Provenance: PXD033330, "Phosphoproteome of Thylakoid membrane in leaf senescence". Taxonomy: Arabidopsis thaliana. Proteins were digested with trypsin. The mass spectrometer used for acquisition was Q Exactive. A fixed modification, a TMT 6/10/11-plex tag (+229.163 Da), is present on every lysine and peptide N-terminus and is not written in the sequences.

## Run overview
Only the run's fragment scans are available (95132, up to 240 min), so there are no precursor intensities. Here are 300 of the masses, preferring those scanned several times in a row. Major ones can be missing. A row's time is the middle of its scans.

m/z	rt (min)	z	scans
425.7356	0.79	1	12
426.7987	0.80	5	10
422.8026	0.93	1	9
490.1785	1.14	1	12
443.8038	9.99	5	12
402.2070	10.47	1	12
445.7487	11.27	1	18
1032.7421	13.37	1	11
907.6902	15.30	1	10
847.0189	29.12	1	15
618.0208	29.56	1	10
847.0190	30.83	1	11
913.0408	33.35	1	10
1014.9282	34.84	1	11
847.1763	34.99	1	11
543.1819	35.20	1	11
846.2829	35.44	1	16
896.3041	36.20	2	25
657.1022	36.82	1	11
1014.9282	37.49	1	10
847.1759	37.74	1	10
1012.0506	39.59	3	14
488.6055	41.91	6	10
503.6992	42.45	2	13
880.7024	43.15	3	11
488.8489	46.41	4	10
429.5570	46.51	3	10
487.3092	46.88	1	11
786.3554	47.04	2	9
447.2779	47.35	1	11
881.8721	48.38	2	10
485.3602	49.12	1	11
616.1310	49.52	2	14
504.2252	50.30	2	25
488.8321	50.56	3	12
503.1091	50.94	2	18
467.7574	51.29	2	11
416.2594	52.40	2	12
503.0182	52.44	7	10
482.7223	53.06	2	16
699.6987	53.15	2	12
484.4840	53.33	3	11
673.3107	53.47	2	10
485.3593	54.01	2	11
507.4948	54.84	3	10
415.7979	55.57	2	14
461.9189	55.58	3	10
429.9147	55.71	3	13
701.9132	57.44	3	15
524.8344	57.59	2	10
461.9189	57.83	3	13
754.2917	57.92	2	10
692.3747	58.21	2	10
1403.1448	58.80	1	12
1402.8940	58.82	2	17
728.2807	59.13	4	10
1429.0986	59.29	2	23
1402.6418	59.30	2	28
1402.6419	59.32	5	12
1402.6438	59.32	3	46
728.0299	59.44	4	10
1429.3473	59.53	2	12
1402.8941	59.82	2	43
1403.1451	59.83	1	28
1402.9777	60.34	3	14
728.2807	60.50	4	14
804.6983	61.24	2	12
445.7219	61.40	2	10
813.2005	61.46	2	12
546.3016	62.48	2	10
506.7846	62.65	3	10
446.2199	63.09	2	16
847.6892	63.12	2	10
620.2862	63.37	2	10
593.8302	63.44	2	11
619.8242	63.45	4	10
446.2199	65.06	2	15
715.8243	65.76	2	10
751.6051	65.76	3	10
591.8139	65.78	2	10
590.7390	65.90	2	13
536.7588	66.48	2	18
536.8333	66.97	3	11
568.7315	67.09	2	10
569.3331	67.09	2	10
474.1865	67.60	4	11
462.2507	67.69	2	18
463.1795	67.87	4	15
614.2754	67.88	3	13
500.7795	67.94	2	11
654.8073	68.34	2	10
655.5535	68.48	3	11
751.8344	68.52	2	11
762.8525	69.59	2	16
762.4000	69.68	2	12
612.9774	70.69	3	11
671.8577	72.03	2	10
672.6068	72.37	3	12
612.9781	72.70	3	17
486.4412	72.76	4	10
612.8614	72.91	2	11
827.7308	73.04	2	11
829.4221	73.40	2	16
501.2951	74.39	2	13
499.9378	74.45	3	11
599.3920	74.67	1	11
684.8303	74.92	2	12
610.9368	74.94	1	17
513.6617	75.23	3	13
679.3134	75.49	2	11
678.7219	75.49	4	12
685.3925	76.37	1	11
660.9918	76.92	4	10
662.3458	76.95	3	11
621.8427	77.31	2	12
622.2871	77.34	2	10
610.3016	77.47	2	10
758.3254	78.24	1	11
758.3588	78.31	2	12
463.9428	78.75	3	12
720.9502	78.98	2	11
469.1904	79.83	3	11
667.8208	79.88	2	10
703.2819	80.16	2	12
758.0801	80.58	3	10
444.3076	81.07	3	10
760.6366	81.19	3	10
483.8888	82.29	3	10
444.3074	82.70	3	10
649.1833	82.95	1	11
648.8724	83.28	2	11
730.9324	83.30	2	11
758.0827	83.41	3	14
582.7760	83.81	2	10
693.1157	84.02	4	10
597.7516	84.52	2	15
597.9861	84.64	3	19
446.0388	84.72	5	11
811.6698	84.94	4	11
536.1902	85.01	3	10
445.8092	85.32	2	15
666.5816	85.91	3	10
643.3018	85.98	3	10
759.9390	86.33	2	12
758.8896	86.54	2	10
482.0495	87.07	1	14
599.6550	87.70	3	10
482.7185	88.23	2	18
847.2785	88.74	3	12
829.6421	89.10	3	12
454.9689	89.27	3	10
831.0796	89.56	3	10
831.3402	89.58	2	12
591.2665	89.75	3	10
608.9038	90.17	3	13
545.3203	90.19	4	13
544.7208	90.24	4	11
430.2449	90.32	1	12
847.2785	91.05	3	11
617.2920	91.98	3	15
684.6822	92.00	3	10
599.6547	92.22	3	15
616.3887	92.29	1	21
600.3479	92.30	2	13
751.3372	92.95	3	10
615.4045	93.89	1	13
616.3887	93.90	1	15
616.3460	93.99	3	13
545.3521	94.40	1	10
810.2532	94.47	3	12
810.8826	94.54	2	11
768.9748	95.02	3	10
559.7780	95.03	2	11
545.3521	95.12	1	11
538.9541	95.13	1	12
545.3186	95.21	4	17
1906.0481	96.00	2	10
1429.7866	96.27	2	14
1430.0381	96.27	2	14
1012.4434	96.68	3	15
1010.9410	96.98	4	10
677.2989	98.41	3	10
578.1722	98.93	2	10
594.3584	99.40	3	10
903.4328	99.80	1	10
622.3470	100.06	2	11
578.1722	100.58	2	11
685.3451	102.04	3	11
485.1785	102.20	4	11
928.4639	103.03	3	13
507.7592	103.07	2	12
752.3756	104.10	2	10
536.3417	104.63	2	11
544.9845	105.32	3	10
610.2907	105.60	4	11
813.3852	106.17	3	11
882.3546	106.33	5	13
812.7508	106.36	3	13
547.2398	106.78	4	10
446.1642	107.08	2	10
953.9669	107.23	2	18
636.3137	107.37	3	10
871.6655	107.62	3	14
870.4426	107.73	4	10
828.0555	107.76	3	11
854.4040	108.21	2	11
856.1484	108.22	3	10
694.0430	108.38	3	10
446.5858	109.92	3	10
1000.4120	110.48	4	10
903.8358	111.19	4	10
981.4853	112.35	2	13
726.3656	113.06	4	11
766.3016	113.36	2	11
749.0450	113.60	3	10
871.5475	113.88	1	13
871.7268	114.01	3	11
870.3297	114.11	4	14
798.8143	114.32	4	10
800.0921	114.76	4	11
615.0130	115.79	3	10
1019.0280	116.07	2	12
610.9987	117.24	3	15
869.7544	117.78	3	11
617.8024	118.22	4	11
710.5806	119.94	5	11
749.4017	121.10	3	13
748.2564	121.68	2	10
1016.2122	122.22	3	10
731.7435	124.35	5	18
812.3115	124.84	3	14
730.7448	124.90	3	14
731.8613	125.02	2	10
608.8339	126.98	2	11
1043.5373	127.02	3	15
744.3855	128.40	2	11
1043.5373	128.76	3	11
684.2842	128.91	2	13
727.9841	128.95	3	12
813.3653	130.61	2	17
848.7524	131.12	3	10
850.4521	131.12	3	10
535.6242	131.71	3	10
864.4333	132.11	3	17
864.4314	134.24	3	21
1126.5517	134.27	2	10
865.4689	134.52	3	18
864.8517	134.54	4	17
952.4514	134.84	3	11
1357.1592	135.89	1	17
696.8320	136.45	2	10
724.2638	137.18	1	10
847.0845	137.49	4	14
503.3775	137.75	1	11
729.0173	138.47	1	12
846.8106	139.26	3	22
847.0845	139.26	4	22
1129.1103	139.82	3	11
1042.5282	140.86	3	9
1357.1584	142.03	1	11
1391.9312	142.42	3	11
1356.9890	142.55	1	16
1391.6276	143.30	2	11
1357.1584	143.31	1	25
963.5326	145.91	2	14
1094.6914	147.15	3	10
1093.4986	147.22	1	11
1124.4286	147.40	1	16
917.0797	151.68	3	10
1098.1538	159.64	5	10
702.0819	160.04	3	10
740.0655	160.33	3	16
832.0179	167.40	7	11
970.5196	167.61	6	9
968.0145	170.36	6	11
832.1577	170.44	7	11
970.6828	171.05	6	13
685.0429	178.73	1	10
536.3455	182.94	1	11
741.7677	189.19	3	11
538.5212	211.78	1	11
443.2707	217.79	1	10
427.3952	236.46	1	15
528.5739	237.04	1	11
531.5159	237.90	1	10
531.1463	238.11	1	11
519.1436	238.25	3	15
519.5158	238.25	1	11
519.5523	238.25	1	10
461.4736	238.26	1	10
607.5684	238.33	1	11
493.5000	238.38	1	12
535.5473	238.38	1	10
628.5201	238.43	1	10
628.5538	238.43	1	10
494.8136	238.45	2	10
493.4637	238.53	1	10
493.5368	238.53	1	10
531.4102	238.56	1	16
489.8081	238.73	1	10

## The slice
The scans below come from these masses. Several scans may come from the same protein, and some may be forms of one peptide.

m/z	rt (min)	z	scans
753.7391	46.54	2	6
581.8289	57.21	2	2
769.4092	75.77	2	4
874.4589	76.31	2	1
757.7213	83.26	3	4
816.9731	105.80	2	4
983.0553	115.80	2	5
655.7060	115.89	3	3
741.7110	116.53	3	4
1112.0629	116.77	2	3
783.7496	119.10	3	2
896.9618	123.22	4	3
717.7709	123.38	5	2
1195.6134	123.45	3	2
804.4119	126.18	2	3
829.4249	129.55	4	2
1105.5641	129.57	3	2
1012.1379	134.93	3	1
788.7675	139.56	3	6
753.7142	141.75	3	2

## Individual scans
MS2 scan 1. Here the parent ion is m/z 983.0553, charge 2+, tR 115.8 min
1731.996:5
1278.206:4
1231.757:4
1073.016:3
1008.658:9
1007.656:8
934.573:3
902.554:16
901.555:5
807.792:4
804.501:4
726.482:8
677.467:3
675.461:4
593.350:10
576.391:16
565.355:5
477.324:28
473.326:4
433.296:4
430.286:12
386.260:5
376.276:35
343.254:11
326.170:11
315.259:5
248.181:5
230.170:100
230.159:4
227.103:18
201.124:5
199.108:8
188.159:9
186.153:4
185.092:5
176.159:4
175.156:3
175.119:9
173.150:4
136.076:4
Top hit: LSYPTS[Phospho]PALPKPR
How sure: 75%
Also possible: LSYPT[Phospho]SPALPKPR, 20%
Source protein: Protein IQ-DOMAIN 2 (IQD2, Q93ZH7)
Interpreted peaks (first sequence):
136.076	imm Y
175.119	y1+
230.170	whole tag
315.259	a1+
343.254	b1+
430.286	b2+
565.355	a3+
593.350	b3+
726.482	y4+
1007.656	y7+
1008.658	y7+ isotope

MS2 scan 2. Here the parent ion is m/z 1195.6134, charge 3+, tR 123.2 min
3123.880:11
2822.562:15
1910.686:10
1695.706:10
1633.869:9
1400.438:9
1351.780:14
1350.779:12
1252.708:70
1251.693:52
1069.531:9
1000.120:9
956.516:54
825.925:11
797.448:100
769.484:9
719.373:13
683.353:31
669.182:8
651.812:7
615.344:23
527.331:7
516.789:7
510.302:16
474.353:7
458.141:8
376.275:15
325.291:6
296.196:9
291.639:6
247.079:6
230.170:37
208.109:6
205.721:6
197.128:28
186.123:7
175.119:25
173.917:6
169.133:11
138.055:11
Top hit: NRDLS[Phospho]PPSTADAVNVTATDVPVVPSSSAPGVVR
How sure: 80%
Also possible: NRDLSPPS[Phospho]TADAVNVTATDVPVVPSSSAPGVVR, 5%; another sequence or form, 15%
Source protein: Protein IQ-DOMAIN 2 (IQD2, Q93ZH7)
Interpreted peaks (first sequence):
169.133	int. VP-CO
175.119	y1+
197.128	int. VP
230.170	whole tag
296.196	int. VPV
510.302	y5-NH3+
527.331	y5+
615.344	b3+
683.353	b11-H3PO4++
797.448	b5-H3PO4+
956.516	y10+
1251.693	y13+
1350.779	y14+
1351.780	y14+ isotope

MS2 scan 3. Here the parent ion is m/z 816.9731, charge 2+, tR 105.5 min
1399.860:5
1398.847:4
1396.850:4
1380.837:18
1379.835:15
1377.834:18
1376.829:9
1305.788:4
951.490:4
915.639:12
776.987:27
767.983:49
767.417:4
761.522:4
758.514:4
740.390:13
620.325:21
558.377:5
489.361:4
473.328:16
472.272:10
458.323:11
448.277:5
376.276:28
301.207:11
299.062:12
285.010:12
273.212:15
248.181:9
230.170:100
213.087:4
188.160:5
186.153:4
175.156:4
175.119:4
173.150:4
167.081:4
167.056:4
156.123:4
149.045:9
Top hit: AFGDKS[Phospho]LK
How sure: 99%
Source protein: Probable protein phosphatase 2C 39 (At3g15260, Q9LDA7) (or a close relative)
Interpreted peaks:
230.170	whole tag
273.212	a1+
301.207	b1+
376.276	y1+
448.277	b2+
458.323	y4-H3PO4++
489.361	y2+
558.377	y3-H3PO4+
620.325	b4+
767.983	precursor-H3PO4++
915.639	y4-H3PO4+

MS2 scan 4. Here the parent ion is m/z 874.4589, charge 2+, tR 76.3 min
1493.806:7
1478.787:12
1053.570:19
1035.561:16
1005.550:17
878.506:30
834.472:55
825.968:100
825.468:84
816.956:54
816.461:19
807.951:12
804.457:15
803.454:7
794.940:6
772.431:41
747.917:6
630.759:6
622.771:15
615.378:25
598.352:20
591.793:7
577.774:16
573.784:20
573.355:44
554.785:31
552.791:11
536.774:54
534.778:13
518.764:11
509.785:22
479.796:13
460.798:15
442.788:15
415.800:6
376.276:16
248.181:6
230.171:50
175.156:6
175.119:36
Top hit: TQRPPS[Phospho]PSLTAQR
How sure: 90%
Source protein: Plant UBX domain-containing protein 13 (PUX13, Q9C5G7)
Interpreted peaks:
175.119	y1+
230.171	whole tag
598.352	b3-NH3+
615.378	b3+
772.431	y7+
825.468	precursor-H3PO4++
825.968	precursor-H3PO4++ isotope
878.506	b6-H3PO4+
1035.561	y10-H3PO4+

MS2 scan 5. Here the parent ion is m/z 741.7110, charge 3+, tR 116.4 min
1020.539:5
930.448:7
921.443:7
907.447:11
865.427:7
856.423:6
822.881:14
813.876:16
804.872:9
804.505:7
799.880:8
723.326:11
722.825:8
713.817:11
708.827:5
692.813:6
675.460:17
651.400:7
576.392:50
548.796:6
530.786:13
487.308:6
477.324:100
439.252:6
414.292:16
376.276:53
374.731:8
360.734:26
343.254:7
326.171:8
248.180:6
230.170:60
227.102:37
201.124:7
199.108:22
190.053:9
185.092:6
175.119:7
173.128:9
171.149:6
Top hit: IAPAS[Phospho]PEIDLTTNSEVTR
How sure: 90%
Source protein: START domain-containing protein (C24_LOCUS12324, A0A5S9XBE2)
Interpreted peaks:
175.119	y1+
230.170	whole tag
343.254	b1+
414.292	b2+
651.400	b5-H3PO4+
856.423	y16-H3PO4++
907.447	y8+
1020.539	y9+

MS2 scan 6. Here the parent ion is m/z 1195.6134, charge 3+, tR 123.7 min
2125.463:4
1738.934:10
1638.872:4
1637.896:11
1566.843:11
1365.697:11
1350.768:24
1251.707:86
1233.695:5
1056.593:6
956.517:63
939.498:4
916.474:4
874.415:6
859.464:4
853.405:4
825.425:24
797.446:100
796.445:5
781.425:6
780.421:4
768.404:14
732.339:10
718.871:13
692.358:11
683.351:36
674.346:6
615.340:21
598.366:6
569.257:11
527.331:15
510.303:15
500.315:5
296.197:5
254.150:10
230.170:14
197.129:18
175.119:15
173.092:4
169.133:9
Top hit: NRDLS[Phospho]PPSTADAVNVTATDVPVVPSSSAPGVVR
How sure: 85%
Also possible: NRDLSPPS[Phospho]TADAVNVTATDVPVVPSSSAPGVVR, 5%; NRDLSPPST[Phospho]ADAVNVTATDVPVVPSSSAPGVVR, 5%
Source protein: Protein IQ-DOMAIN 2 (IQD2, Q93ZH7)
Interpreted peaks (first sequence):
169.133	int. VP-CO
173.092	int. TA
175.119	y1+
197.129	int. VP
230.170	whole tag
254.150	int. PGV
296.197	int. VPV
500.315	b2+
510.303	y5-NH3+
527.331	y5+
569.257	int. PPSTAD
598.366	y6+
615.340	b3+
683.351	b11-H3PO4++
718.871	b12-H3PO4++
732.339	b11++
768.404	b13-H3PO4++
797.446	b5-H3PO4+
825.425	b14-H3PO4++
859.464	y9+
874.415	b14++
939.498	y10-NH3+
956.517	y10+
1233.695	y13-H2O+
1251.707	y13+
1350.768	y14+
1365.697	b11-H3PO4+
1566.843	y16+
1637.896	y17+
1738.934	y18+

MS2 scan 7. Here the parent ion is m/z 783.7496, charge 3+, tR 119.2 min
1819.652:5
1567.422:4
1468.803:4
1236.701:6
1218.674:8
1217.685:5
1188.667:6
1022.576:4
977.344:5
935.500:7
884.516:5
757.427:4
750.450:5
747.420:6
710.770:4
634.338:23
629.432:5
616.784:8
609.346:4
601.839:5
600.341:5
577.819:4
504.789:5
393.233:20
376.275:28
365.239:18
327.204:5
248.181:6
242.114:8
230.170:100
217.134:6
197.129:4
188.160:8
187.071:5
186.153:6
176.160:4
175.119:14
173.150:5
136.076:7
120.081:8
Top hit: YPSGISTVPFTSSS[Phospho]PRK
How sure: 55%
Also possible: YPSGISTVPFTS[Phospho]SSPRK, 10%; YPSGISTVPFTSS[Phospho]SPRK, 10%; YPSGISTVPFT[Phospho]SSSPRK, 10%
Source protein: PWWP domain-containing protein (Q9LU29)
Interpreted peaks (first sequence):
120.081	imm F
136.076	imm Y
230.170	whole tag
242.114	int. PSG
365.239	a1+
376.275	y1+
393.233	b1+
609.346	y9-H3PO4++
629.432	y3+
634.338	b4+
747.420	b5+
935.500	b7+
1217.685	y9-H3PO4+

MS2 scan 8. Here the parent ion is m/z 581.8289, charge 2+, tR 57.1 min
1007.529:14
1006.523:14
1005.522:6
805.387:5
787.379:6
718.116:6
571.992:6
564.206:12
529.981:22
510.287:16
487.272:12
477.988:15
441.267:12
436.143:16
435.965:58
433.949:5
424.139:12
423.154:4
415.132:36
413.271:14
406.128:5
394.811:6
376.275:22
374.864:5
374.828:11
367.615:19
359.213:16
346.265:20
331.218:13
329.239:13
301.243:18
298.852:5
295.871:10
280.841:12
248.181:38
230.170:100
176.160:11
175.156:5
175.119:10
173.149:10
Top hit: EAGAGGDK
How sure: 90%
Source protein: Histone H2B.7 (At3g46030, Q9LZT0) (or a close relative)
Interpreted peaks:
230.170	whole tag
331.218	a1+
359.213	b1+
376.275	y1+
487.272	b3+
787.379	b7+

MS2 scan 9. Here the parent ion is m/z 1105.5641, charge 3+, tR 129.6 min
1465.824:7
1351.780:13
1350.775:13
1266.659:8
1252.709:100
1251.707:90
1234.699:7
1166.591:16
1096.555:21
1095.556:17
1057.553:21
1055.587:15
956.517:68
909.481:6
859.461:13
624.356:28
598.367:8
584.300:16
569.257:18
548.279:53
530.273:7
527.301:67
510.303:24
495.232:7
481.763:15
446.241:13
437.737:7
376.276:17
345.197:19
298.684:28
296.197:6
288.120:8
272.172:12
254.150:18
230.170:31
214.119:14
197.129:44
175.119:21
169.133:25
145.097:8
Against scan 6, this peptide measures about 270.15 Da lighter. Recurring here: that scan's y1+, y6+, y9+, y10+, y13+ and y14+. Shifted by that mass: scan 6's b3+ to 345.197 (b1+ here).
Top hit: DLS[Phospho]PPSTADAVNVTATDVPVVPSSSAPGVVR
How sure: 90%
Source protein: Protein IQ-DOMAIN 2 (IQD2, Q93ZH7)
Interpreted peaks:
169.133	int. VP-CO
175.119	y1+
197.129	int. VP
214.119	int. VN
230.170	whole tag
254.150	int. PGV
288.120	int. TAD
296.197	int. VPV
345.197	b1+
510.303	y5-NH3+
527.301	b3-H3PO4+
569.257	int. PPSTAD
598.367	y6+
624.356	b4-H3PO4+
859.461	y9+
909.481	b7-H3PO4+
956.517	y10+
1055.587	y11+
1095.556	b9-H3PO4+
1096.555	b9-H3PO4+ isotope
1166.591	b10-H3PO4+
1251.707	y13+
1252.709	y13+ isotope
1350.775	y14+
1351.780	y14+ isotope

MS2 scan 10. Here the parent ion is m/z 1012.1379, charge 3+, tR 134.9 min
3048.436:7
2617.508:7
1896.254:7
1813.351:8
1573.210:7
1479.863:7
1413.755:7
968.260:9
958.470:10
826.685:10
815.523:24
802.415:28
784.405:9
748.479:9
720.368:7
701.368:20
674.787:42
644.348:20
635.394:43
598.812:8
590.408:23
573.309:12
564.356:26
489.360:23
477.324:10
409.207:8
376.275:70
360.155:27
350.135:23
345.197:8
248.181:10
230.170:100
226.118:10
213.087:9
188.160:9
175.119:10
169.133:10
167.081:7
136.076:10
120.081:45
Top hit: DVEAGTS[Phospho]SFTEYEDSPFDIASTK
How sure: 30%
Also possible: DVEAGTSSFTEYEDS[Phospho]PFDIASTK, 25%; DVEAGTSS[Phospho]FTEYEDSPFDIASTK, 25%; DVEAGTSSFTEY[Phospho]EDSPFDIASTK, 10%
Source protein: Calcium-transporting ATPase 10, plasma membrane-type (ACA10, Q9SZR1)
Interpreted peaks (first sequence):
120.081	imm F
136.076	imm Y
230.170	whole tag
345.197	b1+
360.155	int. PFD
376.275	y1+
477.324	y2+
564.356	y3+
573.309	b3+
635.394	y4+
644.348	b4+
701.368	b5+
748.479	y5+
784.405	b6-H2O+
802.415	b6+
958.470	b8-H3PO4+

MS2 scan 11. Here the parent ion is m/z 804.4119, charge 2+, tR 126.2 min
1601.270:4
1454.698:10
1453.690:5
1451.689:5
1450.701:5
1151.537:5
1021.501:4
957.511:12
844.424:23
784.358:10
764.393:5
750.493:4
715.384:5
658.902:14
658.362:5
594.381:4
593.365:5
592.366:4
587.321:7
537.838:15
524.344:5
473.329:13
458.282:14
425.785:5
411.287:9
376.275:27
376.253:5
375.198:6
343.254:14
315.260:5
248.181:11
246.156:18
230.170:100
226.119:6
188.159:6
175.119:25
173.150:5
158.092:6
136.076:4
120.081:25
Top hit: IDEAGELFEEAR
How sure: 99%
Source protein: Protein KINESIN LIGHT CHAIN-RELATED 1 (KLCR1, O81629)
Interpreted peaks:
120.081	imm F
158.092	y1-NH3+
175.119	y1+
230.170	whole tag
246.156	y2+
315.260	a1+
343.254	b1+
375.198	y3+
458.282	b2+
587.321	b3+
658.362	b4+
715.384	b5+
764.393	y6+
844.424	b6+
957.511	b7+
1021.501	y9+

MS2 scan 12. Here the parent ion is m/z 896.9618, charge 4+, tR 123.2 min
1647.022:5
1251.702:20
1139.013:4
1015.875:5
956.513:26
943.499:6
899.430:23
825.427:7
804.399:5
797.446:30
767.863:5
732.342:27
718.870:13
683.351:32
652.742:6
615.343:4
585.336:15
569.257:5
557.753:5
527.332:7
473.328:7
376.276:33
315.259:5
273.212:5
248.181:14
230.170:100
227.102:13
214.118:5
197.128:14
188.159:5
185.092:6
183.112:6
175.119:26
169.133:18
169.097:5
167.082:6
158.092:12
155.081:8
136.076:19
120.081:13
The same neutral mass as scan 6, in a different charge state. Shared peaks include scan 6's b3+, b11++, y1+, y5+, y10+ and y13+.
Top hit: NRDLS[Phospho]PPSTADAVNVTATDVPVVPSSSAPGVVR
How sure: 80%
Also possible: NRDLSPPS[Phospho]TADAVNVTATDVPVVPSSSAPGVVR, 5%; another sequence or form, 15%
Source protein: Protein IQ-DOMAIN 2 (IQD2, Q93ZH7)
Interpreted peaks (first sequence):
158.092	y1-NH3+
175.119	y1+
230.170	whole tag
527.332	y5+
569.257	int. PPSTAD
615.343	b3+
683.351	b11-H3PO4++
718.870	b12-H3PO4++
732.342	b11++
767.863	b12++
797.446	b5-H3PO4+
825.427	b14-H3PO4++
956.513	y10+
1251.702	y13+

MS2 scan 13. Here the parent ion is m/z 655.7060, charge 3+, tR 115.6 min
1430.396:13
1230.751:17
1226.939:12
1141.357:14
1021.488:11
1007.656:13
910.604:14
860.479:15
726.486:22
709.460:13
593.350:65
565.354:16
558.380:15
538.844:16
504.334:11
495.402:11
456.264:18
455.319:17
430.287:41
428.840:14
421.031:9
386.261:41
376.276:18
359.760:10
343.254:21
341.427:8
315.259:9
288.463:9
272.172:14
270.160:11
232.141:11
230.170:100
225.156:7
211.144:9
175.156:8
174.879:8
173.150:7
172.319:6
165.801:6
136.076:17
Top hit: LSYPTS[Phospho]PALPKPR
How sure: 98%
Source protein: Protein IQ-DOMAIN 2 (IQD2, Q93ZH7)
Interpreted peaks:
136.076	imm Y
211.144	int. LP
230.170	whole tag
272.172	y2+
315.259	a1+
343.254	b1+
430.287	b2+
455.319	int. PK
504.334	y7++
538.844	y8-H3PO4++
565.354	a3+
593.350	b3+
709.460	y4-NH3+
726.486	y4+
860.479	b6-H3PO4+
910.604	y6+
1007.656	y7+

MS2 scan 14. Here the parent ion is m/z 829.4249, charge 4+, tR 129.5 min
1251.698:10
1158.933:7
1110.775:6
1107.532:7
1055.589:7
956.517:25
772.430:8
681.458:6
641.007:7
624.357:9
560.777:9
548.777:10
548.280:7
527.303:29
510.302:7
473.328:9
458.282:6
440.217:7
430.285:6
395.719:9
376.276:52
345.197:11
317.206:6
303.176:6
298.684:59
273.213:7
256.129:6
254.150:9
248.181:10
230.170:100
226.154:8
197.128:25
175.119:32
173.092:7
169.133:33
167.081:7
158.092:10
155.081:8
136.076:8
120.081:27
The same neutral mass as scan 9, at another charge and at about the same time. Recurring here: scan 9's b1+, y1+, y10+, y11+ and y13+.
Top hit: DLS[Phospho]PPSTADAVNVTATDVPVVPSSSAPGVVR
How sure: 85%
Also possible: another sequence or form, 15%
Source protein: Protein IQ-DOMAIN 2 (IQD2, Q93ZH7)
Interpreted peaks:
158.092	y1-NH3+
175.119	y1+
230.170	whole tag
254.150	int. PGV
256.129	int. SAP
317.206	a1+
345.197	b1+
458.282	b2+
510.302	y5-NH3+
527.303	b3-H3PO4+
624.357	b4-H3PO4+
772.430	y8+
956.517	y10+
1055.589	y11+
1251.698	y13+

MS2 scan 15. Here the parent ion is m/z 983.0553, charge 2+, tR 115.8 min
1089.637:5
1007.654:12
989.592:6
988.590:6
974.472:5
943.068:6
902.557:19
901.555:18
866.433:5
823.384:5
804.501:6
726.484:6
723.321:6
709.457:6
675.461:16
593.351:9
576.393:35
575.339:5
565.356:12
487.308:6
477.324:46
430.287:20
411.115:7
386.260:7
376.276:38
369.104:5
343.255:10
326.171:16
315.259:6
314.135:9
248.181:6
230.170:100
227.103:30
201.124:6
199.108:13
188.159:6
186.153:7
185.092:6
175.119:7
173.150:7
Same neutral mass as scan 13, in a different charge state and at about the same time. The peaks in common include that scan's b1+, b2+, b3+, y4+ and y7+.
Top hit: LSYPTS[Phospho]PALPKPR
How sure: 75%
Also possible: LSYPT[Phospho]SPALPKPR, 25%
Source protein: Protein IQ-DOMAIN 2 (IQD2, Q93ZH7)
Interpreted peaks (first sequence):
175.119	y1+
230.170	whole tag
315.259	a1+
343.255	b1+
430.287	b2+
565.356	a3+
575.339	b3-H2O+
593.351	b3+
709.457	y4-NH3+
726.484	y4+
1007.654	y7+

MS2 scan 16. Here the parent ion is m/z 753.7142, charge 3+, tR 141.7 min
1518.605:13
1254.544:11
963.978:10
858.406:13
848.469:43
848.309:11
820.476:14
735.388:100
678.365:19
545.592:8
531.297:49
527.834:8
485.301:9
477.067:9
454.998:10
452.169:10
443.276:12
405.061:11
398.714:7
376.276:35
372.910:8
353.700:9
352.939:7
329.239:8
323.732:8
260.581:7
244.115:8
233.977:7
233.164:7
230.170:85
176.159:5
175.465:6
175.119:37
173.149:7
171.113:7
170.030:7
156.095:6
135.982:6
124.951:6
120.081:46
Top hit: VSDFGLAQLVS[Phospho]ASSTTPNR
How sure: 25%
Also possible: VSDFGLAQLVSASSTT[Phospho]PNR, 20%; VSDFGLAQLVSAS[Phospho]STTPNR, 15%; VSDFGLAQLVSASS[Phospho]TTPNR, 15%; another sequence or form, 25%
Source protein: Probable inactive receptor kinase RLK902 (RLK902, Q9LVI6), if the peptide is right
Interpreted peaks (first sequence):
120.081	imm F
171.113	int. GL
175.119	y1+
230.170	whole tag
329.239	b1+
531.297	b3+
678.365	b4+
735.388	b5+
820.476	a6+
848.469	b6+

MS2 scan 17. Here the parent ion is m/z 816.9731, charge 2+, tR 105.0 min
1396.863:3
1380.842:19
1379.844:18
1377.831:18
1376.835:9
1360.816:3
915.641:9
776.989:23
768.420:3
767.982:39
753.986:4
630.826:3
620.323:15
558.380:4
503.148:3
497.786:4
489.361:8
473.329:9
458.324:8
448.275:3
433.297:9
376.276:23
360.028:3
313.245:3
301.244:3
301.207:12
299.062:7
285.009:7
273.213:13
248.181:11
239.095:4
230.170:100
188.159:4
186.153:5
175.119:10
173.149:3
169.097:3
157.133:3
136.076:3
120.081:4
Same precursor as scan 3. The peaks in common include that scan's b1+, b2+, b4+, y1+ and y2+.
Top hit: AFGDKS[Phospho]LK
How sure: 99%
Source protein: Probable protein phosphatase 2C 39 (At3g15260, Q9LDA7) (or a close relative)
Interpreted peaks:
120.081	imm F
230.170	whole tag
273.213	a1+
301.207	b1+
376.276	y1+
448.275	b2+
458.324	y4-H3PO4++
489.361	y2+
558.380	y3-H3PO4+
620.323	b4+
767.982	precursor-H3PO4++
915.641	y4-H3PO4+

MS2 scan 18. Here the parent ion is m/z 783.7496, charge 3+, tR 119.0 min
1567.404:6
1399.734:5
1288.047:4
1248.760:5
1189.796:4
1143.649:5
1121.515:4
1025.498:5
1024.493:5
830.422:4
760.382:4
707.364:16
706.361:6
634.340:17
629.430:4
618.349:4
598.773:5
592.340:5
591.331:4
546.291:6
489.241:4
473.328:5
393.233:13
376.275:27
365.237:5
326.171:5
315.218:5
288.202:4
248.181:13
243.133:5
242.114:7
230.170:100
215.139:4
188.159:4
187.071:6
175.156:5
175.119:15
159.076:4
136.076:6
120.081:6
Top hit: YPSGIS[Phospho]TVPFTSSSPRK
How sure: 35%
Also possible: YPSGIST[Phospho]VPFTSSSPRK, 25%; YPSGISTVPFTSSS[Phospho]PRK, 20%; another sequence or form, 20%
Source protein: PWWP domain-containing protein (Q9LU29), if the peptide is right
Interpreted peaks (first sequence):
120.081	imm F
136.076	imm Y
230.170	whole tag
242.114	int. PSG
315.218	y3++
365.237	a1+
376.275	y1+
393.233	b1+
618.349	y9++
629.430	y3+
634.340	b4+

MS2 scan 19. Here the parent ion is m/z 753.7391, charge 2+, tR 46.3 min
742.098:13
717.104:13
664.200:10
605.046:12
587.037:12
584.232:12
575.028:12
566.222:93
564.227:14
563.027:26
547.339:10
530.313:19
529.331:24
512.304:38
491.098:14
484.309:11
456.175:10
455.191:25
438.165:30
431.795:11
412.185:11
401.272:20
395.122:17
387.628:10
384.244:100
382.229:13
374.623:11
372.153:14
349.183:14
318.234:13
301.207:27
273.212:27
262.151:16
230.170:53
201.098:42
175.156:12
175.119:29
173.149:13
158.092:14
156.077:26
Top hit: none found

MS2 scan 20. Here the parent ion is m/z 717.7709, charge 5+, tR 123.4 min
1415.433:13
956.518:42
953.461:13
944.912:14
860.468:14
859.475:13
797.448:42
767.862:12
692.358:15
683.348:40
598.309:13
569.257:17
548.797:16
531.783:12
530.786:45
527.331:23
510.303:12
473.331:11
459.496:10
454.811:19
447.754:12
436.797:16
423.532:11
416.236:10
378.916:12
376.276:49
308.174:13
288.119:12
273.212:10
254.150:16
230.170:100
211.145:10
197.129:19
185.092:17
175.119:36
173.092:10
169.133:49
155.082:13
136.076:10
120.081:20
The same neutral mass as scan 6, at another charge and at about the same time. The peaks in common include scan 6's y1+, y5+ and y10+.
Top hit: NRDLS[Phospho]PPSTADAVNVTATDVPVVPSSSAPGVVR
How sure: 85%
Also possible: another sequence or form, 15%
Source protein: Protein IQ-DOMAIN 2 (IQD2, Q93ZH7)
Interpreted peaks:
175.119	y1+
230.170	whole tag
254.150	int. PGV
288.119	int. TAD
308.174	b3++
447.754	b6-H3PO4++
510.303	y5-NH3+
527.331	y5+
569.257	int. PPSTAD
598.309	b3-NH3+
683.348	b11-H3PO4++
767.862	b12++
797.448	b5-H3PO4+
956.518	y10+

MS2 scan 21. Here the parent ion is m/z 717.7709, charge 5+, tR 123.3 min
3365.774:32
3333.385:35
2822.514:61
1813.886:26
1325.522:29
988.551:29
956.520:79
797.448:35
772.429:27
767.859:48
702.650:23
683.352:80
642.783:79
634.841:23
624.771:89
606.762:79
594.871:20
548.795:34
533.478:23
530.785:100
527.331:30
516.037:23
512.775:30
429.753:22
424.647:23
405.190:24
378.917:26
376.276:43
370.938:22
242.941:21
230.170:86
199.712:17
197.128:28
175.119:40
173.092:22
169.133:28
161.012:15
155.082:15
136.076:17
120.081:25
The same precursor as scan 20 and at about the same time. Recurring here: that scan's b12++, y1+, y5+ and y10+.
Top hit: NRDLS[Phospho]PPSTADAVNVTATDVPVVPSSSAPGVVR
How sure: 50%
Also possible: NRDLSPPST[Phospho]ADAVNVTATDVPVVPSSSAPGVVR, 5%; another sequence or form, 45%
Source protein: Protein IQ-DOMAIN 2 (IQD2, Q93ZH7), if the peptide is right
Interpreted peaks (first sequence):
175.119	y1+
230.170	whole tag
527.331	y5+
683.352	b11-H3PO4++
767.859	b12++
772.429	y8+
797.448	b5-H3PO4+
956.520	y10+

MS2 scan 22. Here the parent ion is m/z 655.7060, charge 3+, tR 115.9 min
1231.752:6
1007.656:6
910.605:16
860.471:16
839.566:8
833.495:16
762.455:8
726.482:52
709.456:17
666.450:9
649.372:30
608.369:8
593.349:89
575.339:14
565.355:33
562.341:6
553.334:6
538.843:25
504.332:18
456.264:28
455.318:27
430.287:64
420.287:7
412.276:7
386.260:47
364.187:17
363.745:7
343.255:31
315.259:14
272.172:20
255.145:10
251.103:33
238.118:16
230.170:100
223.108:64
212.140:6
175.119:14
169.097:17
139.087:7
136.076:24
Same precursor as scan 13 and at about the same time. Shared peaks include scan 13's b1+, b2+, b3+, y2+, y4+, y6+, y7+ and y7++.
Top hit: LSYPTS[Phospho]PALPKPR
How sure: 95%
Source protein: Protein IQ-DOMAIN 2 (IQD2, Q93ZH7)
Interpreted peaks:
136.076	imm Y
169.097	int. PA
175.119	y1+
223.108	int. SY-CO
230.170	whole tag
251.103	int. SY
255.145	y2-NH3+
272.172	y2+
315.259	a1+
343.255	b1+
363.745	y4++
412.276	b2-H2O+
420.287	y5++
430.287	b2+
455.318	int. PK
504.332	y7++
538.843	y8-H3PO4++
565.355	a3+
575.339	b3-H2O+
593.349	b3+
709.456	y4-NH3+
726.482	y4+
839.566	y5+
860.471	b6-H3PO4+
910.605	y6+
1007.656	y7+

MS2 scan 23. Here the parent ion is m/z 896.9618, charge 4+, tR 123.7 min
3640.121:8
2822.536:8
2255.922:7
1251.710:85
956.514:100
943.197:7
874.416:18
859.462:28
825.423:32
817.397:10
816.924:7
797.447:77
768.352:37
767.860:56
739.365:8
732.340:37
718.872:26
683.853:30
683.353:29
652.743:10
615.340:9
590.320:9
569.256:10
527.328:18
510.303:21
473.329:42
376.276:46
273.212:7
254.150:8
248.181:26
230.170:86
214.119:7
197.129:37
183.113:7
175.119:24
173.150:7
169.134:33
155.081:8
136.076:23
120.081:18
The same neutral mass as scan 20, in a different charge state and at about the same time. Recurring here: scan 20's b12++, y1+, y5+ and y10+.
Top hit: NRDLS[Phospho]PPSTADAVNVTATDVPVVPSSSAPGVVR
How sure: 85%
Also possible: another sequence or form, 15%
Source protein: Protein IQ-DOMAIN 2 (IQD2, Q93ZH7)
Interpreted peaks:
155.081	int. PG
169.134	int. VP-CO
175.119	y1+
197.129	int. VP
214.119	int. VN
230.170	whole tag
254.150	int. PGV
510.303	y5-NH3+
527.328	y5+
569.256	int. PPSTAD
590.320	b9-H3PO4++
615.340	b3+
683.353	b11-H3PO4++
683.853	b11-H3PO4++ isotope
718.872	b12-H3PO4++
732.340	b11++
767.860	b12++
797.447	b5-H3PO4+
817.397	b13++
825.423	b14-H3PO4++
859.462	y9+
874.416	b14++
956.514	y10+
1251.710	y13+

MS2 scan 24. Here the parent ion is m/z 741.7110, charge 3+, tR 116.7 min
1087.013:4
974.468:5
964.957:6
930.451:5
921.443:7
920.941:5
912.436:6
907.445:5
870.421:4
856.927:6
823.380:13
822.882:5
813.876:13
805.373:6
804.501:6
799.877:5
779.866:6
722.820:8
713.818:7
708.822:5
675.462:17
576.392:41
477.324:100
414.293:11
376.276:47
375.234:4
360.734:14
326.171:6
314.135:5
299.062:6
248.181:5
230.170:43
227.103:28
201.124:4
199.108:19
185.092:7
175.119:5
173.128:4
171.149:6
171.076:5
The same precursor as scan 5 and at about the same time. Shared peaks include that scan's b2+, y1+ and y8+.
Top hit: IAPAS[Phospho]PEIDLTTNSEVTR
How sure: 60%
Also possible: another sequence or form, 40%
Source protein: START domain-containing protein (C24_LOCUS12324, A0A5S9XBE2), if the peptide is right
Interpreted peaks:
175.119	y1+
230.170	whole tag
375.234	y3+
414.293	b2+
907.445	y8+

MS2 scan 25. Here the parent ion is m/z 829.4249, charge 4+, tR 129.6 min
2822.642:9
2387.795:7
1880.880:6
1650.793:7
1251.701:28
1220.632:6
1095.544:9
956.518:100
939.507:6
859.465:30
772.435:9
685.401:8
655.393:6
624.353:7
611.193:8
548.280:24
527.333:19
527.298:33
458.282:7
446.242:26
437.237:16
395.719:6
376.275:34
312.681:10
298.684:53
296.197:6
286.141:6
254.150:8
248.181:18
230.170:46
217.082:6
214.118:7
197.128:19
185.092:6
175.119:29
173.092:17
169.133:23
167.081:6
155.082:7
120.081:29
The same precursor as scan 14 and at about the same time. The peaks in common include scan 14's b2+, y1+, y8+, y10+ and y13+.
Top hit: DLS[Phospho]PPSTADAVNVTATDVPVVPSSSAPGVVR
How sure: 90%
Source protein: Protein IQ-DOMAIN 2 (IQD2, Q93ZH7)
Interpreted peaks:
155.082	int. PG
167.081	int. PS-H2O
169.133	int. VP-CO
173.092	int. TA
175.119	y1+
185.092	int. PS
197.128	int. VP
214.118	int. VN
217.082	int. TD
230.170	whole tag
254.150	int. PGV
286.141	int. PST
296.197	int. VPV
458.282	b2+
527.298	b3-H3PO4+
527.333	y5+
624.353	b4-H3PO4+
685.401	y7+
772.435	y8+
859.465	y9+
956.518	y10+
1095.544	b9-H3PO4+
1251.701	y13+

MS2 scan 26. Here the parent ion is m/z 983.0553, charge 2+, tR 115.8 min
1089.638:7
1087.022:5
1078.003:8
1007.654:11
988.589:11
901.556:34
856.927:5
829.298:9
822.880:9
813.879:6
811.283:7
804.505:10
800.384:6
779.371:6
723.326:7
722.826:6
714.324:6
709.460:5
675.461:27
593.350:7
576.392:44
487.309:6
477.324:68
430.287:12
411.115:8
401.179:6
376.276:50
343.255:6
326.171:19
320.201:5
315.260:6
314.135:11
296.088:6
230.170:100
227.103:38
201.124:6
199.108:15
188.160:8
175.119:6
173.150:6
The same neutral mass as scan 13, in a different charge state and at about the same time. Shared peaks include scan 13's b1+, b2+, b3+ and y7+.
Top hit: LSYPTS[Phospho]PALPKPR
How sure: 55%
Also possible: LSYPT[Phospho]SPALPKPR, 35%
Source protein: Protein IQ-DOMAIN 2 (IQD2, Q93ZH7)
Interpreted peaks (first sequence):
175.119	y1+
230.170	whole tag
315.260	a1+
343.255	b1+
430.287	b2+
593.350	b3+
709.460	y4-NH3+
1007.654	y7+

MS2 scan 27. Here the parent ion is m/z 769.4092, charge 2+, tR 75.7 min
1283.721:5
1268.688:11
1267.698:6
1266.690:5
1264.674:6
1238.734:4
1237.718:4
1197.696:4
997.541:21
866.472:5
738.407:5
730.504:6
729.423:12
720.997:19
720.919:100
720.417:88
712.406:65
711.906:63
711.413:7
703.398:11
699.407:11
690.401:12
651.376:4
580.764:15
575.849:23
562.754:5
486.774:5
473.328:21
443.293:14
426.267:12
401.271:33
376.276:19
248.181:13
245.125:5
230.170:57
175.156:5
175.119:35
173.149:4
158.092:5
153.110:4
Top hit: GRPQSQIS[Phospho]LSR
How sure: 50%
Also possible: GRPQS[Phospho]QISLSR, 5%; GRPQSQISLS[Phospho]R, 5%; another sequence or form, 40%
Source protein: hypothetical protein (At1g27850, A0A7G2DTM2), if the peptide is right
Interpreted peaks (first sequence):
158.092	y1-NH3+
175.119	y1+
230.170	whole tag
245.125	y2-NH3+
426.267	b2-NH3+
443.293	b2+
651.376	b4-NH3+
720.417	precursor-H3PO4++
720.919	precursor-H3PO4++ isotope
738.407	b5-NH3+
866.472	b6-NH3+
997.541	y9-H3PO4+

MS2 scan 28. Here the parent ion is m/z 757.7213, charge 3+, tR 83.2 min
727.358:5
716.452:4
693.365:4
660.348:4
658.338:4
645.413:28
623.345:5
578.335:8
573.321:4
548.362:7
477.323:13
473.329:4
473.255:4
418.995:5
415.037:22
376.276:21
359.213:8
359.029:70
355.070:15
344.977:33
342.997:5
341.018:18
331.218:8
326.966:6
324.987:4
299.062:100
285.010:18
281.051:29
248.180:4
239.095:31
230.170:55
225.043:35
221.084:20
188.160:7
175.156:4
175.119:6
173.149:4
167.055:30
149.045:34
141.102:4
Top hit: ENQGS[Phospho]PGKELDSDK
How sure: 90%
Source protein: Protein HUA2-LIKE 3 (HULK3, F4IZM8)
Interpreted peaks:
230.170	whole tag
331.218	a1+
359.213	b1+
376.276	y1+
473.255	b2+
573.321	a3+
578.335	y3+
658.338	b4+
693.365	y4+
727.358	b5-H3PO4+

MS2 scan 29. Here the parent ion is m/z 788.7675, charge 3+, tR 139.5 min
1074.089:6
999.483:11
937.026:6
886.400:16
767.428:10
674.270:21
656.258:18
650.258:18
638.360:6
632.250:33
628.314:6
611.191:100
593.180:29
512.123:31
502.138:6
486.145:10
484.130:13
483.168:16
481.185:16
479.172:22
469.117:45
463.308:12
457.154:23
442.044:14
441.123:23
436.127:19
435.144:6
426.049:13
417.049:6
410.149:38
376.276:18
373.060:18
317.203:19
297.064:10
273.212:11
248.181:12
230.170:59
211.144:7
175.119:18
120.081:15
Top hit: DM[Oxidation]AEEELIILRDEVSK
How sure: 60%
Also possible: SVMVENIEKIMERGDR, 10%; another sequence or form, 30%
Source protein: Small ribosomal subunit protein uS13c (RPS13, P42732), if the peptide is right
Interpreted peaks (first sequence):
230.170	whole tag
317.203	a1+
376.276	y1+
463.308	y2+
628.314	b4-CH4SO+
767.428	precursor-CH4SO+++
886.400	b6-CH4SO+
937.026	y14++
999.483	b7-CH4SO+

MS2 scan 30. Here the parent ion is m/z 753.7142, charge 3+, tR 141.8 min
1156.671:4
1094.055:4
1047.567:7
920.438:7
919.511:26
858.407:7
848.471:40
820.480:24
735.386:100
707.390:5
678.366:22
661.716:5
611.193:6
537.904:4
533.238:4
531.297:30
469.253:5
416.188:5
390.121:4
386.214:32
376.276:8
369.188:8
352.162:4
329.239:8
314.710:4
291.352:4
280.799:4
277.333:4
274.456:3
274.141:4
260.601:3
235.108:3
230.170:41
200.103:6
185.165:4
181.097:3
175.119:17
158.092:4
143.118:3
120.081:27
Top hit: VSDFGLAQLVSASSTT[Phospho]PNR
How sure: 85%
Also possible: VSDFGLAQLVS[Phospho]ASSTTPNR, 5%
Source protein: Probable inactive receptor kinase RLK902 (RLK902, Q9LVI6)
Interpreted peaks (first sequence):
120.081	imm F
158.092	y1-NH3+
175.119	y1+
200.103	int. AQ
230.170	whole tag
329.239	b1+
369.188	y3-NH3+
386.214	y3+
469.253	y4-H3PO4+
531.297	b3+
678.366	b4+
707.390	a5+
735.386	b5+
820.480	a6+
848.471	b6+
919.511	b7+
1047.567	b8+

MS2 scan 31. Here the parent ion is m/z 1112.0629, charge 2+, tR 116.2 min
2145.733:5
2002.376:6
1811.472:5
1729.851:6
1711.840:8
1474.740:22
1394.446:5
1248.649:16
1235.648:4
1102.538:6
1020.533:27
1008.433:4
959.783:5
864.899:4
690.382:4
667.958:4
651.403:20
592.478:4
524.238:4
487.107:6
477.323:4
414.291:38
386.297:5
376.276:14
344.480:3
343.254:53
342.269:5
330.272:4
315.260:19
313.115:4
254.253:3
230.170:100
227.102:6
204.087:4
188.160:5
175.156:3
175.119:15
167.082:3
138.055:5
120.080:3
The same neutral mass as scan 5, at another charge and at about the same time. The peaks in common include scan 5's b1+, b2+, y1+ and y9+.
Top hit: IAPAS[Phospho]PEIDLTTNSEVTR
How sure: 90%
Source protein: START domain-containing protein (C24_LOCUS12324, A0A5S9XBE2)
Interpreted peaks:
175.119	y1+
227.102	int. PE
230.170	whole tag
315.260	a1+
343.254	b1+
386.297	a2+
414.291	b2+
651.403	b5-H3PO4+
1020.533	y9+
1248.649	y11+
1474.740	y13+
1711.840	y16-H3PO4+

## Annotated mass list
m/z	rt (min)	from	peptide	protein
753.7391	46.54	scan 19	no label	-
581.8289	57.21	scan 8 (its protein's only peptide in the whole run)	EAGAGGDK	At3g46030 (or a close relative) (rests on one peptide)
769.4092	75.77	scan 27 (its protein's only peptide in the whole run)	GRPQSQIS[Phospho]LSR (only a guess)	hypothetical protein (A0A7G2DTM2), if the peptide is right (rests on one peptide)
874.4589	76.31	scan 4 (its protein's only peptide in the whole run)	TQRPPS[Phospho]PSLTAQR	PUX13 (rests on one peptide)
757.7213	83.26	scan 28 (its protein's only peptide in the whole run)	ENQGS[Phospho]PGKELDSDK	HULK3 (rests on one peptide)
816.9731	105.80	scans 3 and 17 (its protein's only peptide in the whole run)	AFGDKS[Phospho]LK	At3g15260 (or a close relative) (rests on one peptide)
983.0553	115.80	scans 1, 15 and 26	LSYPTS[Phospho]PALPKPR (site uncertain)	IQD2
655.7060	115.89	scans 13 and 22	LSYPTS[Phospho]PALPKPR	IQD2
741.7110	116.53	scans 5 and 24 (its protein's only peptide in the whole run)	IAPAS[Phospho]PEIDLTTNSEVTR	START domain-containing protein (A0A5S9XBE2) (rests on one peptide)
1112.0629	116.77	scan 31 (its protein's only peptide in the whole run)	IAPAS[Phospho]PEIDLTTNSEVTR	START domain-containing protein (A0A5S9XBE2) (rests on one peptide)
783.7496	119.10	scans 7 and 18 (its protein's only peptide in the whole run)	YPSGISTVPFTSSS[Phospho]PRK (site uncertain)	PWWP domain-containing protein (Q9LU29) (rests on one peptide)
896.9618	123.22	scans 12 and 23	NRDLS[Phospho]PPSTADAVNVTATDVPVVPSSSAPGVVR	IQD2
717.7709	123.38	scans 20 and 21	NRDLS[Phospho]PPSTADAVNVTATDVPVVPSSSAPGVVR	IQD2
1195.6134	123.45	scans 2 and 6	NRDLS[Phospho]PPSTADAVNVTATDVPVVPSSSAPGVVR (site uncertain)	IQD2
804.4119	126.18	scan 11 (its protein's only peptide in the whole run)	IDEAGELFEEAR	KLCR1 (rests on one peptide)
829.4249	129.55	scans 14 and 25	DLS[Phospho]PPSTADAVNVTATDVPVVPSSSAPGVVR	IQD2
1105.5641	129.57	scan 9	DLS[Phospho]PPSTADAVNVTATDVPVVPSSSAPGVVR	IQD2
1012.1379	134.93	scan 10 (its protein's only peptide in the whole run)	DVEAGTS[Phospho]SFTEYEDSPFDIASTK (site uncertain)	ACA10 (rests on one peptide)
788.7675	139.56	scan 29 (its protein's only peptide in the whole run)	DM[Oxidation]AEEELIILRDEVSK (uncertain)	RPS13, if the peptide is right (rests on one peptide)
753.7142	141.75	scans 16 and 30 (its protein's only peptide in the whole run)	VSDFGLAQLVSASSTT[Phospho]PNR (site uncertain)	RLK902 (rests on one peptide)

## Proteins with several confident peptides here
- Scans 1, 2, 6, 9, 12, 13, 14, 15, 20, 22, 23, 25 and 26: 3 peptides of Protein IQ-DOMAIN 2 (IQD2, Q93ZH7). These scans cover residues 69-101 and 428-440 of its 461 residues. Scan 21 may belong here too.